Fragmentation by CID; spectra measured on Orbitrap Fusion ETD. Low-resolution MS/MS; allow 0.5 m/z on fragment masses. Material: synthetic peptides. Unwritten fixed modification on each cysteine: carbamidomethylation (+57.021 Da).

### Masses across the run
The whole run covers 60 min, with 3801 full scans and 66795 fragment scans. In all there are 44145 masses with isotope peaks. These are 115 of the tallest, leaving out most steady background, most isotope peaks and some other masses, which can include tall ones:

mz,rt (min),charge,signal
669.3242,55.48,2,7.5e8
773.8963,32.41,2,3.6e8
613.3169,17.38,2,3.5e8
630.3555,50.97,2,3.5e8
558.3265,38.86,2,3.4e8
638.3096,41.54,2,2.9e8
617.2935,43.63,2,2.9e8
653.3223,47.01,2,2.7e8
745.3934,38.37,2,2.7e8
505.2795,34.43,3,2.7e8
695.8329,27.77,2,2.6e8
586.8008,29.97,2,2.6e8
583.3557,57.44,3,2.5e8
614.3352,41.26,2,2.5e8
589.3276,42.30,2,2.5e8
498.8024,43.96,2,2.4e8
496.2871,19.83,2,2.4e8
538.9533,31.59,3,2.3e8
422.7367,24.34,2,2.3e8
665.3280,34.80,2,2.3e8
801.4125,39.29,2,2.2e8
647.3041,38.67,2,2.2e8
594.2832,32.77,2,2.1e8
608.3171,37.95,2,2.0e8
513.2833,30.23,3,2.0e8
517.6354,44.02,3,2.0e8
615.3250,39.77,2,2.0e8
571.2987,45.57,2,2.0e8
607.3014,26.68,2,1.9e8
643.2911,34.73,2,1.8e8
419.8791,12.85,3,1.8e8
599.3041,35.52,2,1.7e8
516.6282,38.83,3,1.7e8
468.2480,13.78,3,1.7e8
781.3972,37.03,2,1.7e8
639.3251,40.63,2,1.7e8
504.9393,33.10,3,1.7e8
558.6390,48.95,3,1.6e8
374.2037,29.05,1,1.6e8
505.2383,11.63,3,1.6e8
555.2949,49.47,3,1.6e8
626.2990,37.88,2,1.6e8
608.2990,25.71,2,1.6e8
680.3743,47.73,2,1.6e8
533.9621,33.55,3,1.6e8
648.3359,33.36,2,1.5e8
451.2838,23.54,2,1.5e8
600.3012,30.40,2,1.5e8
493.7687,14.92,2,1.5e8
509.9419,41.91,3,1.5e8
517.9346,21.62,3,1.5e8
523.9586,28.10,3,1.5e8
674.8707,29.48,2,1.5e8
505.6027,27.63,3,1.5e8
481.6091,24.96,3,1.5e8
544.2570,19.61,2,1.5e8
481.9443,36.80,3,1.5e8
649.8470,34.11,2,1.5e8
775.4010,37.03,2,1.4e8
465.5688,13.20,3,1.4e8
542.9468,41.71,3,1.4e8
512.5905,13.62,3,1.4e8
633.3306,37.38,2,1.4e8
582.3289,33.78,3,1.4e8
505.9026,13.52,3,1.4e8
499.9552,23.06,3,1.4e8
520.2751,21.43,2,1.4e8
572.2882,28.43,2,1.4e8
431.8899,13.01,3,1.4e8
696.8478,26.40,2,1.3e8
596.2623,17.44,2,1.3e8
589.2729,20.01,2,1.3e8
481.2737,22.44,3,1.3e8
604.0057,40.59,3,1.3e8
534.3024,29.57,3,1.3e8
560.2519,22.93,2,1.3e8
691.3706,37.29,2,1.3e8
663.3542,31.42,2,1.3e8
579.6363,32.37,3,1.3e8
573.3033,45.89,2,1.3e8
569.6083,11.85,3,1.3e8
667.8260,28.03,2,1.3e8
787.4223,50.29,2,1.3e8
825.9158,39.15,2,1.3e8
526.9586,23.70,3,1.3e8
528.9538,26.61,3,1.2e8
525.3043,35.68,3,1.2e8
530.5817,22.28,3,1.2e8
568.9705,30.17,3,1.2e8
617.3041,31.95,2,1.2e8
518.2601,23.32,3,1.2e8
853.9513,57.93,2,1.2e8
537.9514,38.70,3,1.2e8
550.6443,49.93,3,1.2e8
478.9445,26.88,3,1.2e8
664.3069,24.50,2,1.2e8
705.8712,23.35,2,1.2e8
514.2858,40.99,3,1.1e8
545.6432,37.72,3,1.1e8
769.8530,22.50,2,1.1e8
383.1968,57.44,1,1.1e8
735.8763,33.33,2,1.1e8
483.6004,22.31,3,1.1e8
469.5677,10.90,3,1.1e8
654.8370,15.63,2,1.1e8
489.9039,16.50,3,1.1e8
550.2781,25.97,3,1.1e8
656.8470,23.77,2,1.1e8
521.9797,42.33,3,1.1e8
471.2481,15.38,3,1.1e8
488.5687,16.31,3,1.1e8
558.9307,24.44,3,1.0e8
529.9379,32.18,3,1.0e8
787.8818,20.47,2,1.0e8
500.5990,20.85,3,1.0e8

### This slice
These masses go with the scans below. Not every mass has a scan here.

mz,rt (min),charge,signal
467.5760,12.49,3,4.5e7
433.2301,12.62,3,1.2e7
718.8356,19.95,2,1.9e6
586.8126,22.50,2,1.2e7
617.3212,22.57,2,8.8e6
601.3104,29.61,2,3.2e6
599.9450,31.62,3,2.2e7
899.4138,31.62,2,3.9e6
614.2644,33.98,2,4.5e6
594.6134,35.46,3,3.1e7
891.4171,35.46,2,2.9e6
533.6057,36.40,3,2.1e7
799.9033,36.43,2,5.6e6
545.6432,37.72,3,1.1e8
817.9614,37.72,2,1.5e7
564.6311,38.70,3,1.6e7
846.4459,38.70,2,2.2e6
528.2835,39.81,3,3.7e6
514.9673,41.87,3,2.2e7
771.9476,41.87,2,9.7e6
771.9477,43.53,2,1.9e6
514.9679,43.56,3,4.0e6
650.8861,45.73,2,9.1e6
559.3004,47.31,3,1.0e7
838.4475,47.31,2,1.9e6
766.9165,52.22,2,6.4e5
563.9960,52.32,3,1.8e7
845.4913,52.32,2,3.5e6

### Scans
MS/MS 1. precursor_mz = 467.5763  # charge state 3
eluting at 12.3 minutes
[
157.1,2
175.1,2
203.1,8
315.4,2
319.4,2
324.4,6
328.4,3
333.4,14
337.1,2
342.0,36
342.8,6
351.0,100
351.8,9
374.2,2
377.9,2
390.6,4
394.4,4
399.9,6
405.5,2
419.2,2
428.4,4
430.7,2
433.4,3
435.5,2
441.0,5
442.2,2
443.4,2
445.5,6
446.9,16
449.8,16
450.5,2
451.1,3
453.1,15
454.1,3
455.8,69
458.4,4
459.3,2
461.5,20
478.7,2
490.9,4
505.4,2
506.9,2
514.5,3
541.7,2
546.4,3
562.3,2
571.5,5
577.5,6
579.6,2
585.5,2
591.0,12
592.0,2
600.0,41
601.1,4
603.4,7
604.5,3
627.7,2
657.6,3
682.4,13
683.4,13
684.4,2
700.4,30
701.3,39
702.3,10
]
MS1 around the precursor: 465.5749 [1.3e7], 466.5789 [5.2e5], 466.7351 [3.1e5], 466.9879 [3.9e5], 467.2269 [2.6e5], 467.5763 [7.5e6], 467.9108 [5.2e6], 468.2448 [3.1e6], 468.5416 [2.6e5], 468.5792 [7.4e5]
Putative peptide: SN(+0.98)GPRSTPGTAVQK
Confidence: 90%
Not ruled out: -
Peak identities: 351.0 y7++; 600.0 y12++; 701.3 b7; 700.4 y7; 683.4 b7-H2O or y7-NH3; 682.4 y7-H2O; 591.0 y12-H2O++; 702.3 b7 isotope; 203.1 b2; 603.4 y6; 571.5 y11++; 546.4 y5; 604.5 y6 isotope; 374.2 y3; 175.1 a2

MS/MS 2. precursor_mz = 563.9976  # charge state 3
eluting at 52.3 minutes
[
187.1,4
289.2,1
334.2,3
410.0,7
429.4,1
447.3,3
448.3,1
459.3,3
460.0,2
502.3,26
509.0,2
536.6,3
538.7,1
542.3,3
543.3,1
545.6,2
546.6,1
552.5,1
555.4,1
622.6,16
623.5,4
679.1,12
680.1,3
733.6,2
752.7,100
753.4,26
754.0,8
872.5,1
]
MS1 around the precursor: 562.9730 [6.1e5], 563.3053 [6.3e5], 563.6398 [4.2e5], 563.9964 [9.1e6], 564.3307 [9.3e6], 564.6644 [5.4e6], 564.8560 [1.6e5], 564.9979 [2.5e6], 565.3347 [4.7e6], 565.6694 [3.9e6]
Putative peptide: SVFLLNVVCEKLIR
Confidence: 90%
Not ruled out: -
Peak identities: 752.7 y12++; 502.3 y12+++; 622.6 y10++; 679.1 y11++; 410.0 y6++; 187.1 b2; 334.2 b3; 459.3 y7++; 447.3 b4; 542.3 b5-H2O; 872.5 b8; 543.3 b5-H2O isotope; 448.3 b4 isotope

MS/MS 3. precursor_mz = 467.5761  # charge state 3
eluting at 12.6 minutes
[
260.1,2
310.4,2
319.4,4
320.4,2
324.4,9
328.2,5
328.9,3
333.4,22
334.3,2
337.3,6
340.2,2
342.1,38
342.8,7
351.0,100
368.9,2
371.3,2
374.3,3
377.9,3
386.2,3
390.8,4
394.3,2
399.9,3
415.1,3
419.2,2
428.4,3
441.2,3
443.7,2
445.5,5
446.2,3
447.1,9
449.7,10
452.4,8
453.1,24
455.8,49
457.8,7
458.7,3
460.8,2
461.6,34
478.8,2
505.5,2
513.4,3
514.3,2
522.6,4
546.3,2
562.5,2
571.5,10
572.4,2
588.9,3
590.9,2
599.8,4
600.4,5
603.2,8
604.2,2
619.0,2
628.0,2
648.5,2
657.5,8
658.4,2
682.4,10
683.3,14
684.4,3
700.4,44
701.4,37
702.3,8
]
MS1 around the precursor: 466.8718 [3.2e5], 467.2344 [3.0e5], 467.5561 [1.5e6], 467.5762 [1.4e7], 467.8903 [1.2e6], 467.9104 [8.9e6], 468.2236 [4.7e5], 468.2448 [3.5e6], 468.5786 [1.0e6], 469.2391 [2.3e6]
The same precursor as scan 1 and at about the same time. Recurring here: scan 1's y3, y5, y7, y7++ and y11++.
Putative peptide: SN(+0.98)GPRSTPGTAVQK
Confidence: 98%
Not ruled out: -
Peak identities: 351.0 y7++; 700.4 y7; 461.6 precursor-H2O+++; 683.3 b7-H2O or y7-NH3; 571.5 y11++; 682.4 y7-H2O; 513.4 b5; 374.3 y3; 546.3 y5

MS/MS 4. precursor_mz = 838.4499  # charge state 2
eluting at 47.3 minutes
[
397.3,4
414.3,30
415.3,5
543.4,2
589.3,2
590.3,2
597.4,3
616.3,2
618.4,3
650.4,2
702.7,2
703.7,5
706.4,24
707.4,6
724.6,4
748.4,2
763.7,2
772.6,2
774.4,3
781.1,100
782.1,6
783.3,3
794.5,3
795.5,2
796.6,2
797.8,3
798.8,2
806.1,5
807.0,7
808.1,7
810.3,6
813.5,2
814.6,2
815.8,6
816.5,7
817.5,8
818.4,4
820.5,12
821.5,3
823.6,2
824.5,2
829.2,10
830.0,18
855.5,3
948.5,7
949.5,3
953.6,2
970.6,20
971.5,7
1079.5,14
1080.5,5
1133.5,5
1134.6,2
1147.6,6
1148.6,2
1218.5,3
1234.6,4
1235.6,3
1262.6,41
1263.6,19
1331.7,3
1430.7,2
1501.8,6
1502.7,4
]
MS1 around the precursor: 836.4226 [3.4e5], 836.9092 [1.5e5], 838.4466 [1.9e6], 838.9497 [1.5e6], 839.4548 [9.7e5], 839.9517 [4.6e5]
Putative peptide: DLVLRMLEYEPAAR
Confidence: 99%
Not ruled out: -
Peak identities: 781.1 y13++; 1262.6 b10; 414.3 y4; 706.4 y6; 970.6 b8; 1263.6 b10 isotope; 1079.5 y9; 829.2 precursor-H2O++; 817.5 y7-H2O; 948.5 y8; 971.5 b8 isotope; 707.4 y6 isotope; 1501.8 b13; 1080.5 y9 isotope; 1133.5 b9; 415.3 y4 isotope; 1502.7 b13 isotope; 397.3 y4-NH3; 1218.5 y10-NH3; 597.4 b5; 618.4 y10++; 949.5 y8 isotope; 543.4 y5; 813.5 a7; 1134.6 b9 isotope; 953.6 b8-NH3

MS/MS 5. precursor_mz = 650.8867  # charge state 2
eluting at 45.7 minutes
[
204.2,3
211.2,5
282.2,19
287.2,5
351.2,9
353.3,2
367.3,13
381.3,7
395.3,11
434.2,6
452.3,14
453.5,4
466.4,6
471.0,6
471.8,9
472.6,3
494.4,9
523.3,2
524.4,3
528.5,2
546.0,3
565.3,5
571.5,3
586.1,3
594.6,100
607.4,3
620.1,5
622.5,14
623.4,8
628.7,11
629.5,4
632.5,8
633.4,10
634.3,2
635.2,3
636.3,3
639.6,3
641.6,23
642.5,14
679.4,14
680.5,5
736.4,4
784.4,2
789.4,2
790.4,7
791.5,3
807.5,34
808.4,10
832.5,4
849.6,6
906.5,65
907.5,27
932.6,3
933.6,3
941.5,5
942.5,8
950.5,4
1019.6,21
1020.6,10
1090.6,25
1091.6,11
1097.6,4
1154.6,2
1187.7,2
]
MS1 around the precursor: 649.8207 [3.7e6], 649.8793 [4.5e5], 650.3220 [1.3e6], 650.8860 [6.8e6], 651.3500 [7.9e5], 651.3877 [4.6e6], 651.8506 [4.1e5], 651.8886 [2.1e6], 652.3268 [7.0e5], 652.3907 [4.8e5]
Putative peptide: LPASGLPGPLPPGK
Confidence: 65%
Not ruled out: -
Peak identities: 594.6 y13++; 1090.6 y12; 1019.6 y11; 282.2 b3; 1091.6 y12 isotope; 1020.6 y11 isotope; 351.2 b4-H2O; 494.4 y5-NH3; 381.3 y4-NH3; 790.4 b9; 211.2 b2; 1097.6 b12; 932.6 y10; 204.2 y2; 546.0 y12++; 791.5 b9 isotope; 636.3 b7; 1187.7 y13; 1154.6 b13

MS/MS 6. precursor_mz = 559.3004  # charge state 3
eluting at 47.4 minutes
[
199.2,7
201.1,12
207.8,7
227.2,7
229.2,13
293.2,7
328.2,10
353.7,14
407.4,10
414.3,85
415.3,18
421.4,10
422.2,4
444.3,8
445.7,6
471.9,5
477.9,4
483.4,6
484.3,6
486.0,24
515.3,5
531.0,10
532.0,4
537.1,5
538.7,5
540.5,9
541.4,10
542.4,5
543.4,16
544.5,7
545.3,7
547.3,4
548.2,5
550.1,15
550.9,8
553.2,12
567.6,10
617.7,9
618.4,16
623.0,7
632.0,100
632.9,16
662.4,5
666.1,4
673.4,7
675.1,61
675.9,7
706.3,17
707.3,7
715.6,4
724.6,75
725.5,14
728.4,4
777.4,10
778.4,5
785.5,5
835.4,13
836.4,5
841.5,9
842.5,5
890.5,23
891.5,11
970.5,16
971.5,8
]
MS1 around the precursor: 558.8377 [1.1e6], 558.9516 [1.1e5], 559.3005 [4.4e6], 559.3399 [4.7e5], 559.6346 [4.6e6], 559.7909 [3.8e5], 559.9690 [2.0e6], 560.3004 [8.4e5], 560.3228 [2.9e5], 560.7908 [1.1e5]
The same neutral mass as scan 4, at another charge and at about the same time. Shared peaks include that scan's b8, y4, y5, y6 and y10++.
Putative peptide: DLVLRMLEYEPAAR
Confidence: 99%
Not ruled out: -
Peak identities: 632.0 b10++; 414.3 y4; 724.6 y12++; 675.1 y11++; 486.0 b8++; 415.3 y4 isotope; 706.3 y6; 970.5 b8; 618.4 y10++; 543.4 y5; 353.7 y6++; 835.4 y7; 229.2 b2; 201.1 a2; 567.6 b9++; 328.2 b3; 421.4 b7++; 540.5 y9++; 841.5 b7; 971.5 b8 isotope; 544.5 y5 isotope; 207.8 y4++; 707.3 y6 isotope; 842.5 b7 isotope; 836.4 y7 isotope; 728.4 b6

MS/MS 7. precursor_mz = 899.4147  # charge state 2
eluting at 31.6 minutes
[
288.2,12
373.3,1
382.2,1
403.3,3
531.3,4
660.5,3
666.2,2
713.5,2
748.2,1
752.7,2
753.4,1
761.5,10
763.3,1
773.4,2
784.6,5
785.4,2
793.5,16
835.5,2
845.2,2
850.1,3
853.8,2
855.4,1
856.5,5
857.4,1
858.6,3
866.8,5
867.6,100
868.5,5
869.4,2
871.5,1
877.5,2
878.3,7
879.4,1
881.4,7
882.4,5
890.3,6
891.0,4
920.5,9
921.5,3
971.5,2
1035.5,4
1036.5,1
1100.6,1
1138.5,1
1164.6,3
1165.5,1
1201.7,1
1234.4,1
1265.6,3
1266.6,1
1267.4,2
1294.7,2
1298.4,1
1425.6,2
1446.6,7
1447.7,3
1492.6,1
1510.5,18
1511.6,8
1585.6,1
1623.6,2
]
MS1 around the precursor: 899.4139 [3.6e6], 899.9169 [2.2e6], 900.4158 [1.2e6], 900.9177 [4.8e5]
Putative peptide: VICCTEDM(+15.99)LEKDLR
Confidence: 99%
Not ruled out: -
Peak identities: 1510.5 b12; 793.5 y12++; 288.2 y2; 920.5 y7; 1511.6 b12 isotope; 878.3 b7; 531.3 y4; 1035.5 y8; 1164.6 y9; 1265.6 y10; 660.5 y5; 403.3 y3; 850.1 y13++; 921.5 y7 isotope; 1425.6 y11; 773.4 y6; 1266.6 y10 isotope; 879.4 b7 isotope; 1138.5 b9; 763.3 b6; 1036.5 y8 isotope; 1492.6 b12-H2O; 1165.5 y9 isotope

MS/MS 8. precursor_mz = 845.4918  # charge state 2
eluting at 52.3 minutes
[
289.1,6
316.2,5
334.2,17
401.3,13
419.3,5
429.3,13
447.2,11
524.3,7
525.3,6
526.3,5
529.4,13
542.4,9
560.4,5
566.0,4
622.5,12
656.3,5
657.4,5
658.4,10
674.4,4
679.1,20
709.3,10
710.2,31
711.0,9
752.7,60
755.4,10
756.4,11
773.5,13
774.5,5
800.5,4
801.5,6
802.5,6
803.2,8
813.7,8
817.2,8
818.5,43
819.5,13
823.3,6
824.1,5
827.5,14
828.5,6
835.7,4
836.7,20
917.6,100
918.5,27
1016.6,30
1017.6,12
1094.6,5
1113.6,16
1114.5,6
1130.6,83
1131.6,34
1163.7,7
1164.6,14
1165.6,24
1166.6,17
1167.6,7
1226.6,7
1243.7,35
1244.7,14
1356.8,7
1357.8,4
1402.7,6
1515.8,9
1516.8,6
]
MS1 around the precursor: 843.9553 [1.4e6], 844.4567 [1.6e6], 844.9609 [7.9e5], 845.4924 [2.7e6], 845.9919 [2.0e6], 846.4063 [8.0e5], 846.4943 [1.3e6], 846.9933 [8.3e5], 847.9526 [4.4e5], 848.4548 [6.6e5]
Same neutral mass as scan 2, in a different charge state and at about the same time. The peaks in common include that scan's b3, b4, y10++, y11++ and y12++.
Putative peptide: SVFLLNVVCEKLIR
Confidence: 99%
Not ruled out: -
Peak identities: 917.6 y7; 1130.6 y9; 752.7 y12++; 818.5 y6; 1243.7 y10; 1131.6 y9 isotope; 1016.6 y8; 918.5 y7 isotope; 836.7 precursor-H2O++; 679.1 y11++; 334.2 b3; 1113.6 y9-NH3; 1244.7 y10 isotope; 529.4 y4; 819.5 y6 isotope; 401.3 y3; 773.5 b7; 429.3 b4-H2O; 1017.6 y8 isotope; 622.5 y10++; 756.4 b7-NH3; 447.2 b4; 755.4 b7-H2O; 658.4 y5; 542.4 b5-H2O; 1515.8 b13; 1226.6 y10-NH3; 1356.8 y11; 1114.5 y9-NH3 isotope; 801.5 y6-NH3; 1516.8 b13 isotope; 1402.7 b12; 656.3 b6-H2O; 774.5 b7 isotope; 316.2 b3-H2O; 419.3 a4; 560.4 b5; 800.5 y6-H2O; 1357.8 y11 isotope; 566.0 y9++; 674.4 b6

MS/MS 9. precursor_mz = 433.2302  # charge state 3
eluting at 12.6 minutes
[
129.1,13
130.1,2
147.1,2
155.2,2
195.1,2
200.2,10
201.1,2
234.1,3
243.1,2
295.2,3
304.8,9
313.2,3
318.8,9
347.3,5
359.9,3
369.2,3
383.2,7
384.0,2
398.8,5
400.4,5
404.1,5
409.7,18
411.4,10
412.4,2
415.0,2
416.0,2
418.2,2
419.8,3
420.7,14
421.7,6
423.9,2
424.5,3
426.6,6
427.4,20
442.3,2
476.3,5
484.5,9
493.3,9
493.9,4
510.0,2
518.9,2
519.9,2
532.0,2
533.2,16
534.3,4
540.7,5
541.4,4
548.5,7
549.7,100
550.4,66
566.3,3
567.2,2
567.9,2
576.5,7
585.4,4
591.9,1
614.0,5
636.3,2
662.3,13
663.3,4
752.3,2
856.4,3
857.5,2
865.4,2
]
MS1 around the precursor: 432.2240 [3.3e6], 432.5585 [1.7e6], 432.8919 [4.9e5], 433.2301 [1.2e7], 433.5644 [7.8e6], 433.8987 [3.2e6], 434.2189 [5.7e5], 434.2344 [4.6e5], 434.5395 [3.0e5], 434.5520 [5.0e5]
Putative peptide: AKLEGHEGEISK
Confidence: 99%
Not ruled out: -
Peak identities: 549.7 y10++; 427.4 precursor-H2O+++; 409.7 y11+++; 533.2 y5 or b10++; 129.1 y1-H2O; 662.3 y6; 200.2 b2; 493.3 y9++; 318.8 b6++; 484.5 y9-H2O++; 576.5 b11++; 383.2 b7++; 400.4 y7++; 614.0 y11++; 347.3 y3; 663.3 y6 isotope; 234.1 y2; 856.4 y8; 295.2 b3-H2O; 313.2 b3; 636.3 b6; 442.3 b4; 147.1 y1; 857.5 y8 isotope

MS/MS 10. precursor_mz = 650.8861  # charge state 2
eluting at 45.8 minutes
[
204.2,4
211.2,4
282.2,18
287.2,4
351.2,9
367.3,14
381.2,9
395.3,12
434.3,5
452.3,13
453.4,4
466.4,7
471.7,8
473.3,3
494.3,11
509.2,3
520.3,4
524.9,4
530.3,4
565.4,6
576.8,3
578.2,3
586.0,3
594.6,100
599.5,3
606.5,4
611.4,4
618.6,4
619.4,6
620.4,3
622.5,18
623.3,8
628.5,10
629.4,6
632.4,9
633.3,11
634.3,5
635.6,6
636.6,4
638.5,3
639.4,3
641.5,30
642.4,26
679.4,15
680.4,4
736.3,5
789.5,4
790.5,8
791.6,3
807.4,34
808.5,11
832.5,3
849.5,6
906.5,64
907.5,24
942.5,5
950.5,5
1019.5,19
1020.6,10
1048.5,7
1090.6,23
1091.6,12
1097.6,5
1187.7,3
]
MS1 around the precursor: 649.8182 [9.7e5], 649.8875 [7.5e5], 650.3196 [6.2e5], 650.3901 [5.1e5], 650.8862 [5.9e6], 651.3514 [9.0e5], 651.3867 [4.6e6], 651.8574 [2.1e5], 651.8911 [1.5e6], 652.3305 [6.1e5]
Putative peptide: LPASGLPGPLPPGK
Confidence: 45%
Not ruled out: -
Peak identities: 594.6 y13++; 1090.6 y12; 1019.5 y11; 282.2 b3; 1091.6 y12 isotope; 494.3 y5-NH3; 1020.6 y11 isotope; 351.2 b4-H2O; 381.2 y4-NH3; 790.5 b9; 1097.6 b12; 211.2 b2; 204.2 y2; 1187.7 y13; 791.6 b9 isotope

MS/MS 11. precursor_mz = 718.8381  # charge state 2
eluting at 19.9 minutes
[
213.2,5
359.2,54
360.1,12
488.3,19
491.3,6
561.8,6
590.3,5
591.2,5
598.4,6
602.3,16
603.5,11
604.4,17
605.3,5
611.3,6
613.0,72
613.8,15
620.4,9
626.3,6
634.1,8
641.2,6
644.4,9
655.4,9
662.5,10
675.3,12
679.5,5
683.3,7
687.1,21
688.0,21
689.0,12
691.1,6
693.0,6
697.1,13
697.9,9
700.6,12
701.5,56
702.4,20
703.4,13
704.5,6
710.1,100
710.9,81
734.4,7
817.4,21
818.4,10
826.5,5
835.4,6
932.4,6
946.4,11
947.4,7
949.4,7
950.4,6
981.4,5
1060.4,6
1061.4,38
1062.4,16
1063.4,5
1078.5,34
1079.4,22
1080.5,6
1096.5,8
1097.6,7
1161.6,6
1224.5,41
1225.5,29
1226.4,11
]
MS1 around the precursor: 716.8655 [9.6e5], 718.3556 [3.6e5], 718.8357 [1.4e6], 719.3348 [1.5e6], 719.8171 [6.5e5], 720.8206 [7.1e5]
Putative peptide: IVYDENTNEPSR
Confidence: 99%
Not ruled out: -
Peak identities: 710.1 precursor-H2O++; 613.0 y10++; 359.2 y3; 1224.5 y10; 1061.4 y9; 1078.5 b9; 1225.5 y10 isotope; 1079.4 b9 isotope; 817.4 y7; 488.3 y4; 602.3 y5 or b5-H2O; 1062.4 y9 isotope; 360.1 y3 isotope; 946.4 y8; 662.5 y11++; 620.4 b5; 734.4 b6; 949.4 b8; 947.4 y8 isotope; 835.4 b7; 932.4 b8-NH3; 491.3 b4; 213.2 b2

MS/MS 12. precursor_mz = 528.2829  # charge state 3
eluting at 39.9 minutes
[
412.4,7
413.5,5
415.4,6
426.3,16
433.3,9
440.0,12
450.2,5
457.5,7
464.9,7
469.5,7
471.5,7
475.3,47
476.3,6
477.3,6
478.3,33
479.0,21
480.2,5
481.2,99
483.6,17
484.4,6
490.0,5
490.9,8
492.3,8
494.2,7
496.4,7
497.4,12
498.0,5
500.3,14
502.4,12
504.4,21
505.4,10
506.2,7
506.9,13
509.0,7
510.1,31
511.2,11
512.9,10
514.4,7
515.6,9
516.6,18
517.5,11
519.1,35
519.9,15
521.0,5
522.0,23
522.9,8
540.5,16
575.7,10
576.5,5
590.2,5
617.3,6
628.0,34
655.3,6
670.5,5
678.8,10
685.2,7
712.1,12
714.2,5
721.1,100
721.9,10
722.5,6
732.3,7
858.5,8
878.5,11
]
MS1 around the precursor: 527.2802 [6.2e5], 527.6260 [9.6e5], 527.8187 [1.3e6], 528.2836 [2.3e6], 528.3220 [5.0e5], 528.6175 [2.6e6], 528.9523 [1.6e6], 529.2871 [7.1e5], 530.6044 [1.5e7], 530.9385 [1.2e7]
Putative peptide: not identified

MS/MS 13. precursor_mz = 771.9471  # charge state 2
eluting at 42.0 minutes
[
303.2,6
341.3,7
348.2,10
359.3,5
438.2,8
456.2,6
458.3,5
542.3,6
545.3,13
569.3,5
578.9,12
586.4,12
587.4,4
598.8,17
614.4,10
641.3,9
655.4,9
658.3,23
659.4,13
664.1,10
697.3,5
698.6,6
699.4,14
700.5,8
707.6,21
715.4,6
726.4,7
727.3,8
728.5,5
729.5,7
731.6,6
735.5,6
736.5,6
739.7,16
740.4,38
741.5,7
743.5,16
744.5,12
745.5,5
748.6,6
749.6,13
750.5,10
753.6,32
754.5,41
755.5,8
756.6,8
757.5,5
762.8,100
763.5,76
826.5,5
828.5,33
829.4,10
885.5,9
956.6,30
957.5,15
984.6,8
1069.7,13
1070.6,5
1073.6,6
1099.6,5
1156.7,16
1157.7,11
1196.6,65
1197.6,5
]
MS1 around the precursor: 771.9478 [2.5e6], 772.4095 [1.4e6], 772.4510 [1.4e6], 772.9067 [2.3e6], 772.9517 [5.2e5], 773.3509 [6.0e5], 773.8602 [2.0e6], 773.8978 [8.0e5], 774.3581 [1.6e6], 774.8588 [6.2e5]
Putative peptide: ESGISLKEIQVLAR
Confidence: 99%
Not ruled out: -
Peak identities: 762.8 precursor-H2O++; 828.5 y7; 956.6 y8; 707.6 y13++; 1156.7 y10; 957.5 b9; 699.4 y6; 1069.7 y9; 586.4 y5; 578.9 y10++; 1157.7 y10 isotope; 829.4 y7 isotope; 664.1 y12++; 700.5 y6 isotope; 341.3 y3-H2O; 715.4 b7; 456.2 b5-H2O; 826.5 b8-H2O; 1070.6 y9 isotope; 458.3 y4; 697.3 b7-H2O

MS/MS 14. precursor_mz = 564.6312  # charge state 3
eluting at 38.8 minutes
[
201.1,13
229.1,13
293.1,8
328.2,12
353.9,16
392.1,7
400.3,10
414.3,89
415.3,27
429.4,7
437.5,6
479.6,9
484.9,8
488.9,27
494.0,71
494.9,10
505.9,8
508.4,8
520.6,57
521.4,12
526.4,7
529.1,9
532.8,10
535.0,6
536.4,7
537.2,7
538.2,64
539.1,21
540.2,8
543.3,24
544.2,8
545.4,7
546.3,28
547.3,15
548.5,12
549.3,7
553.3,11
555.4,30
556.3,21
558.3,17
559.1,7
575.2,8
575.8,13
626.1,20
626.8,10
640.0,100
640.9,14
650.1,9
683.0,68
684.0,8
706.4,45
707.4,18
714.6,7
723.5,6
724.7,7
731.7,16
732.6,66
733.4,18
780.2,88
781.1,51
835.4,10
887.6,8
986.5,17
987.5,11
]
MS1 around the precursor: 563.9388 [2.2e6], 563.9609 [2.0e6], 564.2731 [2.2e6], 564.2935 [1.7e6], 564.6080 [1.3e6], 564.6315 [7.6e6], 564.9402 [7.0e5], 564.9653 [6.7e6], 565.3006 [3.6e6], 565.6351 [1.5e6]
Against scan 4, the neutral mass is about 15.99 Da heavier. Shared peaks include scan 4's y4, y5 and y6. Shifted by that mass, divided by the ion's charge: scan 4's b8 to 986.5, y10++ to 626.8.
Putative peptide: DLVLRM(+15.99)LEYEPAAR
Confidence: 99%
Not ruled out: -
Peak identities: 640.0 b10++; 414.3 y4; 494.0 b8++; 683.0 y11++; 732.6 y12++; 706.4 y6; 415.3 y4 isotope; 488.9 y12+++; 543.3 y5; 707.4 y6 isotope; 986.5 b8; 353.9 y6++; 229.1 b2; 201.1 a2; 328.2 b3; 987.5 b8 isotope; 835.4 y7; 626.8 y10++; 575.2 b9++; 484.9 b8-H2O++; 544.2 y5 isotope; 429.4 b7++; 723.5 y12-H2O++

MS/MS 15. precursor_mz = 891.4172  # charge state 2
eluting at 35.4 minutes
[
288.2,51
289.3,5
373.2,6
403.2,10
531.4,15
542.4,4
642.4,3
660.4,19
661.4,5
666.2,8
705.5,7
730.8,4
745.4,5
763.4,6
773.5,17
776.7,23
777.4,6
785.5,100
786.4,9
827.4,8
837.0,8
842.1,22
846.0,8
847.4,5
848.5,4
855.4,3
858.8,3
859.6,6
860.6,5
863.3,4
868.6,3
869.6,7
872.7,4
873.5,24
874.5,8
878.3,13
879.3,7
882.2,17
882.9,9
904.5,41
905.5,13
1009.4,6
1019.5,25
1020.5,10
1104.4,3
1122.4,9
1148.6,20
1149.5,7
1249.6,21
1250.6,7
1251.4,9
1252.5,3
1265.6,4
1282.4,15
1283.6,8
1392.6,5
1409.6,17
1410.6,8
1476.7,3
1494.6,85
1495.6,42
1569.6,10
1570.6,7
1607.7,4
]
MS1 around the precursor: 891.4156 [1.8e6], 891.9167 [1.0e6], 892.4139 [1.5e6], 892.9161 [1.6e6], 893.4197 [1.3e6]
Relative to scan 7, this peptide measures about 16.00 Da lighter. Shared peaks include scan 7's b6, b7, y2, y3, y4, y5 and y6. Shifted by that mass: that scan's b9 to 1122.4, b12 to 1494.6, y7 to 904.5, y8 to 1019.5, y9 to 1148.6.
Putative peptide: VICCTEDMLEKDLR
Confidence: 99%
Not ruled out: -
Peak identities: 785.5 y12++; 1494.6 b12; 288.2 y2; 1495.6 b12 isotope; 904.5 y7; 1019.5 y8; 842.1 y13++; 1249.6 y10; 1148.6 y9; 660.4 y5; 773.5 y6; 882.2 precursor-H2O++; 1409.6 y11; 531.4 y4; 905.5 y7 isotope; 878.3 b7; 1020.5 y8 isotope; 1569.6 y12; 403.2 y3; 1251.4 b10; 1122.4 b9; 1410.6 y11 isotope; 1250.6 y10 isotope; 879.3 b7 isotope; 705.5 y11++; 1570.6 y12 isotope; 1149.5 y9 isotope; 373.2 b3; 763.4 b6; 1009.4 b8; 745.4 b6-H2O; 661.4 y5 isotope; 1392.6 y11-NH3; 1607.7 b13; 1476.7 b12-H2O; 1252.5 b10 isotope; 642.4 y5-H2O; 1104.4 b9-H2O

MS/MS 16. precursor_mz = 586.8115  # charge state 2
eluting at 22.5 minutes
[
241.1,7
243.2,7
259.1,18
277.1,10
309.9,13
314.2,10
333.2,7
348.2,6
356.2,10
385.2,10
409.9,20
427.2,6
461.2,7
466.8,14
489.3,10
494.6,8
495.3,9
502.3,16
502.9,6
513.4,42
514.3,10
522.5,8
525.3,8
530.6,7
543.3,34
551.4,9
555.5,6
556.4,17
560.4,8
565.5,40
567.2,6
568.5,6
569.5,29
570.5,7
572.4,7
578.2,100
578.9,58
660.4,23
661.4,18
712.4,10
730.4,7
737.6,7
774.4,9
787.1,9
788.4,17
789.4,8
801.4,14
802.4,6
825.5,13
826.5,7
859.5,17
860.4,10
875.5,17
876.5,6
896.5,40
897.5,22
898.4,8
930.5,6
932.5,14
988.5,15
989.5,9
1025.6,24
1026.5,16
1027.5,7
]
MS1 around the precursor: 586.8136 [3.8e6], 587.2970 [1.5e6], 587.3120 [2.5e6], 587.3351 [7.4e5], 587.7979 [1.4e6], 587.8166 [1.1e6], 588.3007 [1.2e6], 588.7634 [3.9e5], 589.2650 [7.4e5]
Putative peptide: IAEAQAKLAEE
Confidence: 99%
Not ruled out: -
Peak identities: 578.2 precursor-H2O++; 513.4 b10++ or b5; 896.5 b9; 1025.6 b10; 660.4 y6; 897.5 b9 isotope; 259.1 y2-H2O; 859.5 y8; 788.4 y7; 1026.5 b10 isotope; 988.5 y9; 825.5 b8; 385.2 b4; 860.4 y8 isotope; 277.1 y2; 314.2 b3; 712.4 b7; 989.5 y9 isotope; 789.4 y7 isotope; 826.5 b8 isotope; 572.4 y5-NH3; 461.2 y4; 567.2 b6-NH3; 348.2 y3

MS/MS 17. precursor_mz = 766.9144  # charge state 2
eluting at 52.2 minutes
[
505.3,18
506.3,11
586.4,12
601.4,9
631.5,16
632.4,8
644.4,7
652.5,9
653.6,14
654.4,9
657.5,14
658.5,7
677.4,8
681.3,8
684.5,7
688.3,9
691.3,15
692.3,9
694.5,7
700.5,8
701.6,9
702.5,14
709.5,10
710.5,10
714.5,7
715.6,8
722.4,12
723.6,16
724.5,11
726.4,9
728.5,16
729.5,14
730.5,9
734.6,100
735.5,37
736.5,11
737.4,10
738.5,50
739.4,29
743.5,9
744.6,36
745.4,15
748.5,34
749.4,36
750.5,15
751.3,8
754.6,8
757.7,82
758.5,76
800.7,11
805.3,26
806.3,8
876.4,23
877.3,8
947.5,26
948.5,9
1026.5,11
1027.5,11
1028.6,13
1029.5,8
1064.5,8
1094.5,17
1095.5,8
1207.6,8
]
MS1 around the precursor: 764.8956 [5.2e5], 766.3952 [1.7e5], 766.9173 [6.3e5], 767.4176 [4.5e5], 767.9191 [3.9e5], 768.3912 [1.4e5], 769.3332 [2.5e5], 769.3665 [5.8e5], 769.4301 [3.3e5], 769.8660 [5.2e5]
Putative peptide: ILVLFAANWDQSR
Confidence: 99%
Not ruled out: -
Peak identities: 757.7 precursor-H2O++; 947.5 y8; 805.3 y6; 876.4 y7; 505.3 y4; 1094.5 y9; 728.5 b7; 691.3 y5; 657.5 b6; 1028.6 b9; 586.4 b5; 710.5 b7-H2O or y12++; 692.3 y5 isotope; 948.5 y8 isotope; 877.3 y7 isotope; 806.3 y6 isotope; 1095.5 y9 isotope; 1029.5 b9 isotope; 1207.6 y10; 658.5 b6 isotope

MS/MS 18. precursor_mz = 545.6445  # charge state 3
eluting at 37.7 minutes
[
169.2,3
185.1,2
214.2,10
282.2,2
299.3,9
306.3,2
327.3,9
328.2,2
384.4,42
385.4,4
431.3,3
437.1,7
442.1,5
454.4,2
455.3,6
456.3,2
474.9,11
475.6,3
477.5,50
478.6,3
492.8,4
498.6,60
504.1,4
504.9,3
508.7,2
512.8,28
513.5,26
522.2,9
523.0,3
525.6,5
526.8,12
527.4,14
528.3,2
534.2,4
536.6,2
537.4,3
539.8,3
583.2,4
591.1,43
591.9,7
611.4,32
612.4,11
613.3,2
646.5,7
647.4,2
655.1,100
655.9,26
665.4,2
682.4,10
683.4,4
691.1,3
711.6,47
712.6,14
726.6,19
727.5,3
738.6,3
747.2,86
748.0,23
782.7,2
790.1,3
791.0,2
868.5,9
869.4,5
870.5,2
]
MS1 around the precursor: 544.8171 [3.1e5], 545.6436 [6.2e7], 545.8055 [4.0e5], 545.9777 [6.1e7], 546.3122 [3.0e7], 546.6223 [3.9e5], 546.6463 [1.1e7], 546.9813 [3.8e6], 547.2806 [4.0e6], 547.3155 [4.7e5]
Putative peptide: AAALQQVWRPEIPR
Confidence: 99%
Not ruled out: -
Peak identities: 655.1 y10++; 747.2 y12++; 498.6 y12+++; 477.5 y7++; 711.6 y11++; 591.1 y9++; 384.4 y6++; 611.4 y5; 512.8 b9++; 526.8 y8++; 474.9 y11+++; 612.4 y5 isotope; 214.2 b3; 682.4 b7 or b12++; 522.2 y13+++; 327.3 b4; 868.5 b8; 299.3 a4; 455.3 b5; 869.4 b8 isotope; 456.3 b5 isotope

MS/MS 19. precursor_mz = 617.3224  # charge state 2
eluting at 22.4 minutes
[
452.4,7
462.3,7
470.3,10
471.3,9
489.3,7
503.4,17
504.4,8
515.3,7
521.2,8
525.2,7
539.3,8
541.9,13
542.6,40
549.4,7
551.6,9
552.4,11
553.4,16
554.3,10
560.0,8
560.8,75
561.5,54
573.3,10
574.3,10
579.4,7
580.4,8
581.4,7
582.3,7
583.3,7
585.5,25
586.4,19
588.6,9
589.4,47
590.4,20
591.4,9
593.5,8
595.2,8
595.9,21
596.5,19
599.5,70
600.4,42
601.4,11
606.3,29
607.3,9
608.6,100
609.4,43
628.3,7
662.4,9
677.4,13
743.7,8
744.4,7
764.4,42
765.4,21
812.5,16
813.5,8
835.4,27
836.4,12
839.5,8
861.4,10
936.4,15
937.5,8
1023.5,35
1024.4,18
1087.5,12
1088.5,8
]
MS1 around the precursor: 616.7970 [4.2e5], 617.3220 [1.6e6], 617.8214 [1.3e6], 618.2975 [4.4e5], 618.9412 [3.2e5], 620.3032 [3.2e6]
Putative peptide: LPSTASAGSSLDK
Confidence: 99%
Not ruled out: -
Peak identities: 608.6 precursor-H2O++; 560.8 y12++; 764.4 y8; 1023.5 y11; 606.3 y6; 835.4 y9; 765.4 y8 isotope; 1024.4 y11 isotope; 936.4 y10; 677.4 y7; 836.4 y9 isotope; 1087.5 b12; 470.3 b5; 607.3 y6 isotope; 1088.5 b12 isotope; 539.3 b6-H2O; 937.5 y10 isotope; 462.3 y4; 628.3 b7; 452.4 b5-H2O; 549.4 y5

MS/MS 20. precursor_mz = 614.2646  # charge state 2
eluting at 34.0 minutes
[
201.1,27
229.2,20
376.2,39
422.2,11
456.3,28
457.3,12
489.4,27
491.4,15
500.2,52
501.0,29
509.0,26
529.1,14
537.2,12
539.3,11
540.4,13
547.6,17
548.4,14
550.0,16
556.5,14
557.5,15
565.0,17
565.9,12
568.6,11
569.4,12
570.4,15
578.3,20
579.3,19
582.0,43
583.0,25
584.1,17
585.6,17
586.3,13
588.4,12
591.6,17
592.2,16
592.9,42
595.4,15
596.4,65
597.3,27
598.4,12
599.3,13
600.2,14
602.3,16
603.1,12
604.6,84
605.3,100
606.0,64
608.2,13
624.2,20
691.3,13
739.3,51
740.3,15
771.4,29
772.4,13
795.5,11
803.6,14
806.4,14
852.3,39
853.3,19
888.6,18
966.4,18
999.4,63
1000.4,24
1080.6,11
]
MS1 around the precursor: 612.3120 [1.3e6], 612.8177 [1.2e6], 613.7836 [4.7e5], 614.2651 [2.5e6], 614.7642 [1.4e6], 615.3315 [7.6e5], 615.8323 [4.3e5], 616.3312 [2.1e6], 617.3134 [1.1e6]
Putative peptide: DIFLDSDCKD
Confidence: 99%
Not ruled out: -
Peak identities: 605.3 precursor-H2O++; 999.4 y8; 500.2 y8++; 739.3 y6; 376.2 b3; 852.3 y7; 489.4 b4; 201.1 a2; 1000.4 y8 isotope; 229.2 b2; 624.2 y5; 853.3 y7 isotope; 966.4 b8; 740.3 y6 isotope; 806.4 b7; 691.3 b6; 586.3 b5-H2O; 537.2 y4; 422.2 y3

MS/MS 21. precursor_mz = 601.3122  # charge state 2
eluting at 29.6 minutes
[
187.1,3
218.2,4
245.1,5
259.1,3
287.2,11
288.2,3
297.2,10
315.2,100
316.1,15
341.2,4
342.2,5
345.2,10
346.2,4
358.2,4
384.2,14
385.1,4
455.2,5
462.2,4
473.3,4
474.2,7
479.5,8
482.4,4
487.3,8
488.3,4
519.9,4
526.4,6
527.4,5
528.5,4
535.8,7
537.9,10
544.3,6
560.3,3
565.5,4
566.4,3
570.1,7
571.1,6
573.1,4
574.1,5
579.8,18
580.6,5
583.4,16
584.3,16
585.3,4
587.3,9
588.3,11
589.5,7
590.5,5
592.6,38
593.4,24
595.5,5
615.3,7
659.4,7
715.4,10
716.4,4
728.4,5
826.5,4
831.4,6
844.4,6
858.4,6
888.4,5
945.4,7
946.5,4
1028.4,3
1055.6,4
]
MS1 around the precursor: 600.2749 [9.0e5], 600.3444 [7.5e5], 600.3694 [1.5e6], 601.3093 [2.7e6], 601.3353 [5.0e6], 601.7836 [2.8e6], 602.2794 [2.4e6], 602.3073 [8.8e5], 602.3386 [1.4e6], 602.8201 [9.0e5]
Putative peptide: DELEGALQQAK
Confidence: 90%
Not ruled out: -
Peak identities: 592.6 precursor-H2O++; 715.4 y7; 587.3 y5; 487.3 b4; 474.2 y4; 615.3 b6; 544.3 b5; 844.4 y8; 728.4 b7; 245.1 b2; 346.2 y3; 218.2 y2; 716.4 y7 isotope; 1055.6 b10; 826.5 y8-H2O; 358.2 b3

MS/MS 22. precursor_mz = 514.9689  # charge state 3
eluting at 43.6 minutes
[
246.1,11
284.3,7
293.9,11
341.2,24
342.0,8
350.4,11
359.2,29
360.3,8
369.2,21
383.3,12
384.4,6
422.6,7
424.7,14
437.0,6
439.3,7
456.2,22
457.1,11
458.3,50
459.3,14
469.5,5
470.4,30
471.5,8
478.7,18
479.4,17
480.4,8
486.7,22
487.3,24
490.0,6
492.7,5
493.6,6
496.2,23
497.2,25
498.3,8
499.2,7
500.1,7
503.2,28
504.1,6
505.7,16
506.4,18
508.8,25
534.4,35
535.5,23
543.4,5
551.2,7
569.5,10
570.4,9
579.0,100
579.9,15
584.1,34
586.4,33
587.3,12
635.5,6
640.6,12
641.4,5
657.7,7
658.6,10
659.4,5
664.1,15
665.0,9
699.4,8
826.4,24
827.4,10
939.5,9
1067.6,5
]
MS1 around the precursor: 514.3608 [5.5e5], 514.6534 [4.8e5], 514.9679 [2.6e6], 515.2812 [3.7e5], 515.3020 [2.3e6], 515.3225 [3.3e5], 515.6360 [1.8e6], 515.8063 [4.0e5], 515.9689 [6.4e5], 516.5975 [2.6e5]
Same neutral mass as scan 13, in a different charge state, but 2 min later. Recurring here: scan 13's y4, y5, y6, y10++ and y12++.
Putative peptide: ESGISLKEIQVLAR
Confidence: 99%
Not ruled out: -
Peak identities: 579.0 y10++; 458.3 y4; 534.4 b10-H2O++; 584.1 b11-H2O++; 586.4 y5; 359.2 y3; 341.2 y3-H2O; 456.2 b5-H2O; 369.2 b4-H2O; 478.7 y8++; 664.1 y12++; 459.3 y4 isotope; 640.6 b12-H2O++; 350.4 y6++; 293.9 y5++; 246.1 y2; 939.5 b9-H2O or y8-NH3; 360.3 y3 isotope; 699.4 y6; 635.5 y11++; 1067.6 b10-H2O; 543.4 b10++

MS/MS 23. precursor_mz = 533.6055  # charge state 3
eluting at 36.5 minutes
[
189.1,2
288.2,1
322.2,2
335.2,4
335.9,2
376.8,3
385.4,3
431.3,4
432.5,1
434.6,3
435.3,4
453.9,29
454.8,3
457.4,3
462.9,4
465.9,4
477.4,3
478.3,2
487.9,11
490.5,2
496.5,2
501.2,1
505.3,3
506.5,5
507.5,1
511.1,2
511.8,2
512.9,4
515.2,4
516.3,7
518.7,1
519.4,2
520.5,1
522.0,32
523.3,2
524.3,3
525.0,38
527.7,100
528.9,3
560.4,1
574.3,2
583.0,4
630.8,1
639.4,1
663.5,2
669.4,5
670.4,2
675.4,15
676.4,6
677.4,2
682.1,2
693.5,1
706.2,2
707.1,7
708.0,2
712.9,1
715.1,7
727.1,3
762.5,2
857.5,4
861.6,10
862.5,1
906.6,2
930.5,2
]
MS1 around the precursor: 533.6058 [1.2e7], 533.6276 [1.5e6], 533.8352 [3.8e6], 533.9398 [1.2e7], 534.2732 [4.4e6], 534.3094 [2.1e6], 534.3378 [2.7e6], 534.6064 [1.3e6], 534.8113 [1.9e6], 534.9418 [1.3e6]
Putative peptide: KVANFDPGTFSLM(+15.99)R
Confidence: 99%
Not ruled out: -
Peak identities: 527.7 precursor-H2O+++; 522.0 y4; 453.9 y8-H2O++; 675.4 b6; 676.4 b6 isotope; 669.4 y5; 462.9 y8++; 465.9 b9++; 583.0 b11++; 435.3 y3; 505.3 y4-NH3; 670.4 y5 isotope; 930.5 b9

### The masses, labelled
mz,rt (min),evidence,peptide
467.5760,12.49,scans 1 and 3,SN(+0.98)GPRSTPGTAVQK
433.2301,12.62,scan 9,AKLEGHEGEISK
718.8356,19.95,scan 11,IVYDENTNEPSR
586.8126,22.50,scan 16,IAEAQAKLAEE
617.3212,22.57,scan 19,LPSTASAGSSLDK
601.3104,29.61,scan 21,DELEGALQQAK
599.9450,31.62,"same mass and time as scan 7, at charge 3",VICCTEDM(+15.99)LEKDLR
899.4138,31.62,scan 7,VICCTEDM(+15.99)LEKDLR
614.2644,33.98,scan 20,DIFLDSDCKD
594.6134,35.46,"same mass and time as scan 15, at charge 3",VICCTEDMLEKDLR
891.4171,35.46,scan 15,VICCTEDMLEKDLR
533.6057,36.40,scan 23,KVANFDPGTFSLM(+15.99)R
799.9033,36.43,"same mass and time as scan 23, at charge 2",KVANFDPGTFSLM(+15.99)R
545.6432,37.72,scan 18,AAALQQVWRPEIPR
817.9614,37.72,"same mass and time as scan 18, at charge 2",AAALQQVWRPEIPR
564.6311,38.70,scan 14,DLVLRM(+15.99)LEYEPAAR
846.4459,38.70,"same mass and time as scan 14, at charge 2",DLVLRM(+15.99)LEYEPAAR
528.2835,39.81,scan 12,no label
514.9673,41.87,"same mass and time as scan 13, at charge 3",ESGISLKEIQVLAR
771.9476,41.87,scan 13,ESGISLKEIQVLAR
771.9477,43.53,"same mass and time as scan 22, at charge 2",ESGISLKEIQVLAR
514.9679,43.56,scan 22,ESGISLKEIQVLAR
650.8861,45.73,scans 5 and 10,LPASGLPGPLPPGK (uncertain)
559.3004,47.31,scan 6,DLVLRMLEYEPAAR
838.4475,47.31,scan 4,DLVLRMLEYEPAAR
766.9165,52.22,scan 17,ILVLFAANWDQSR
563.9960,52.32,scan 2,SVFLLNVVCEKLIR
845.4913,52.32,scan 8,SVFLLNVVCEKLIR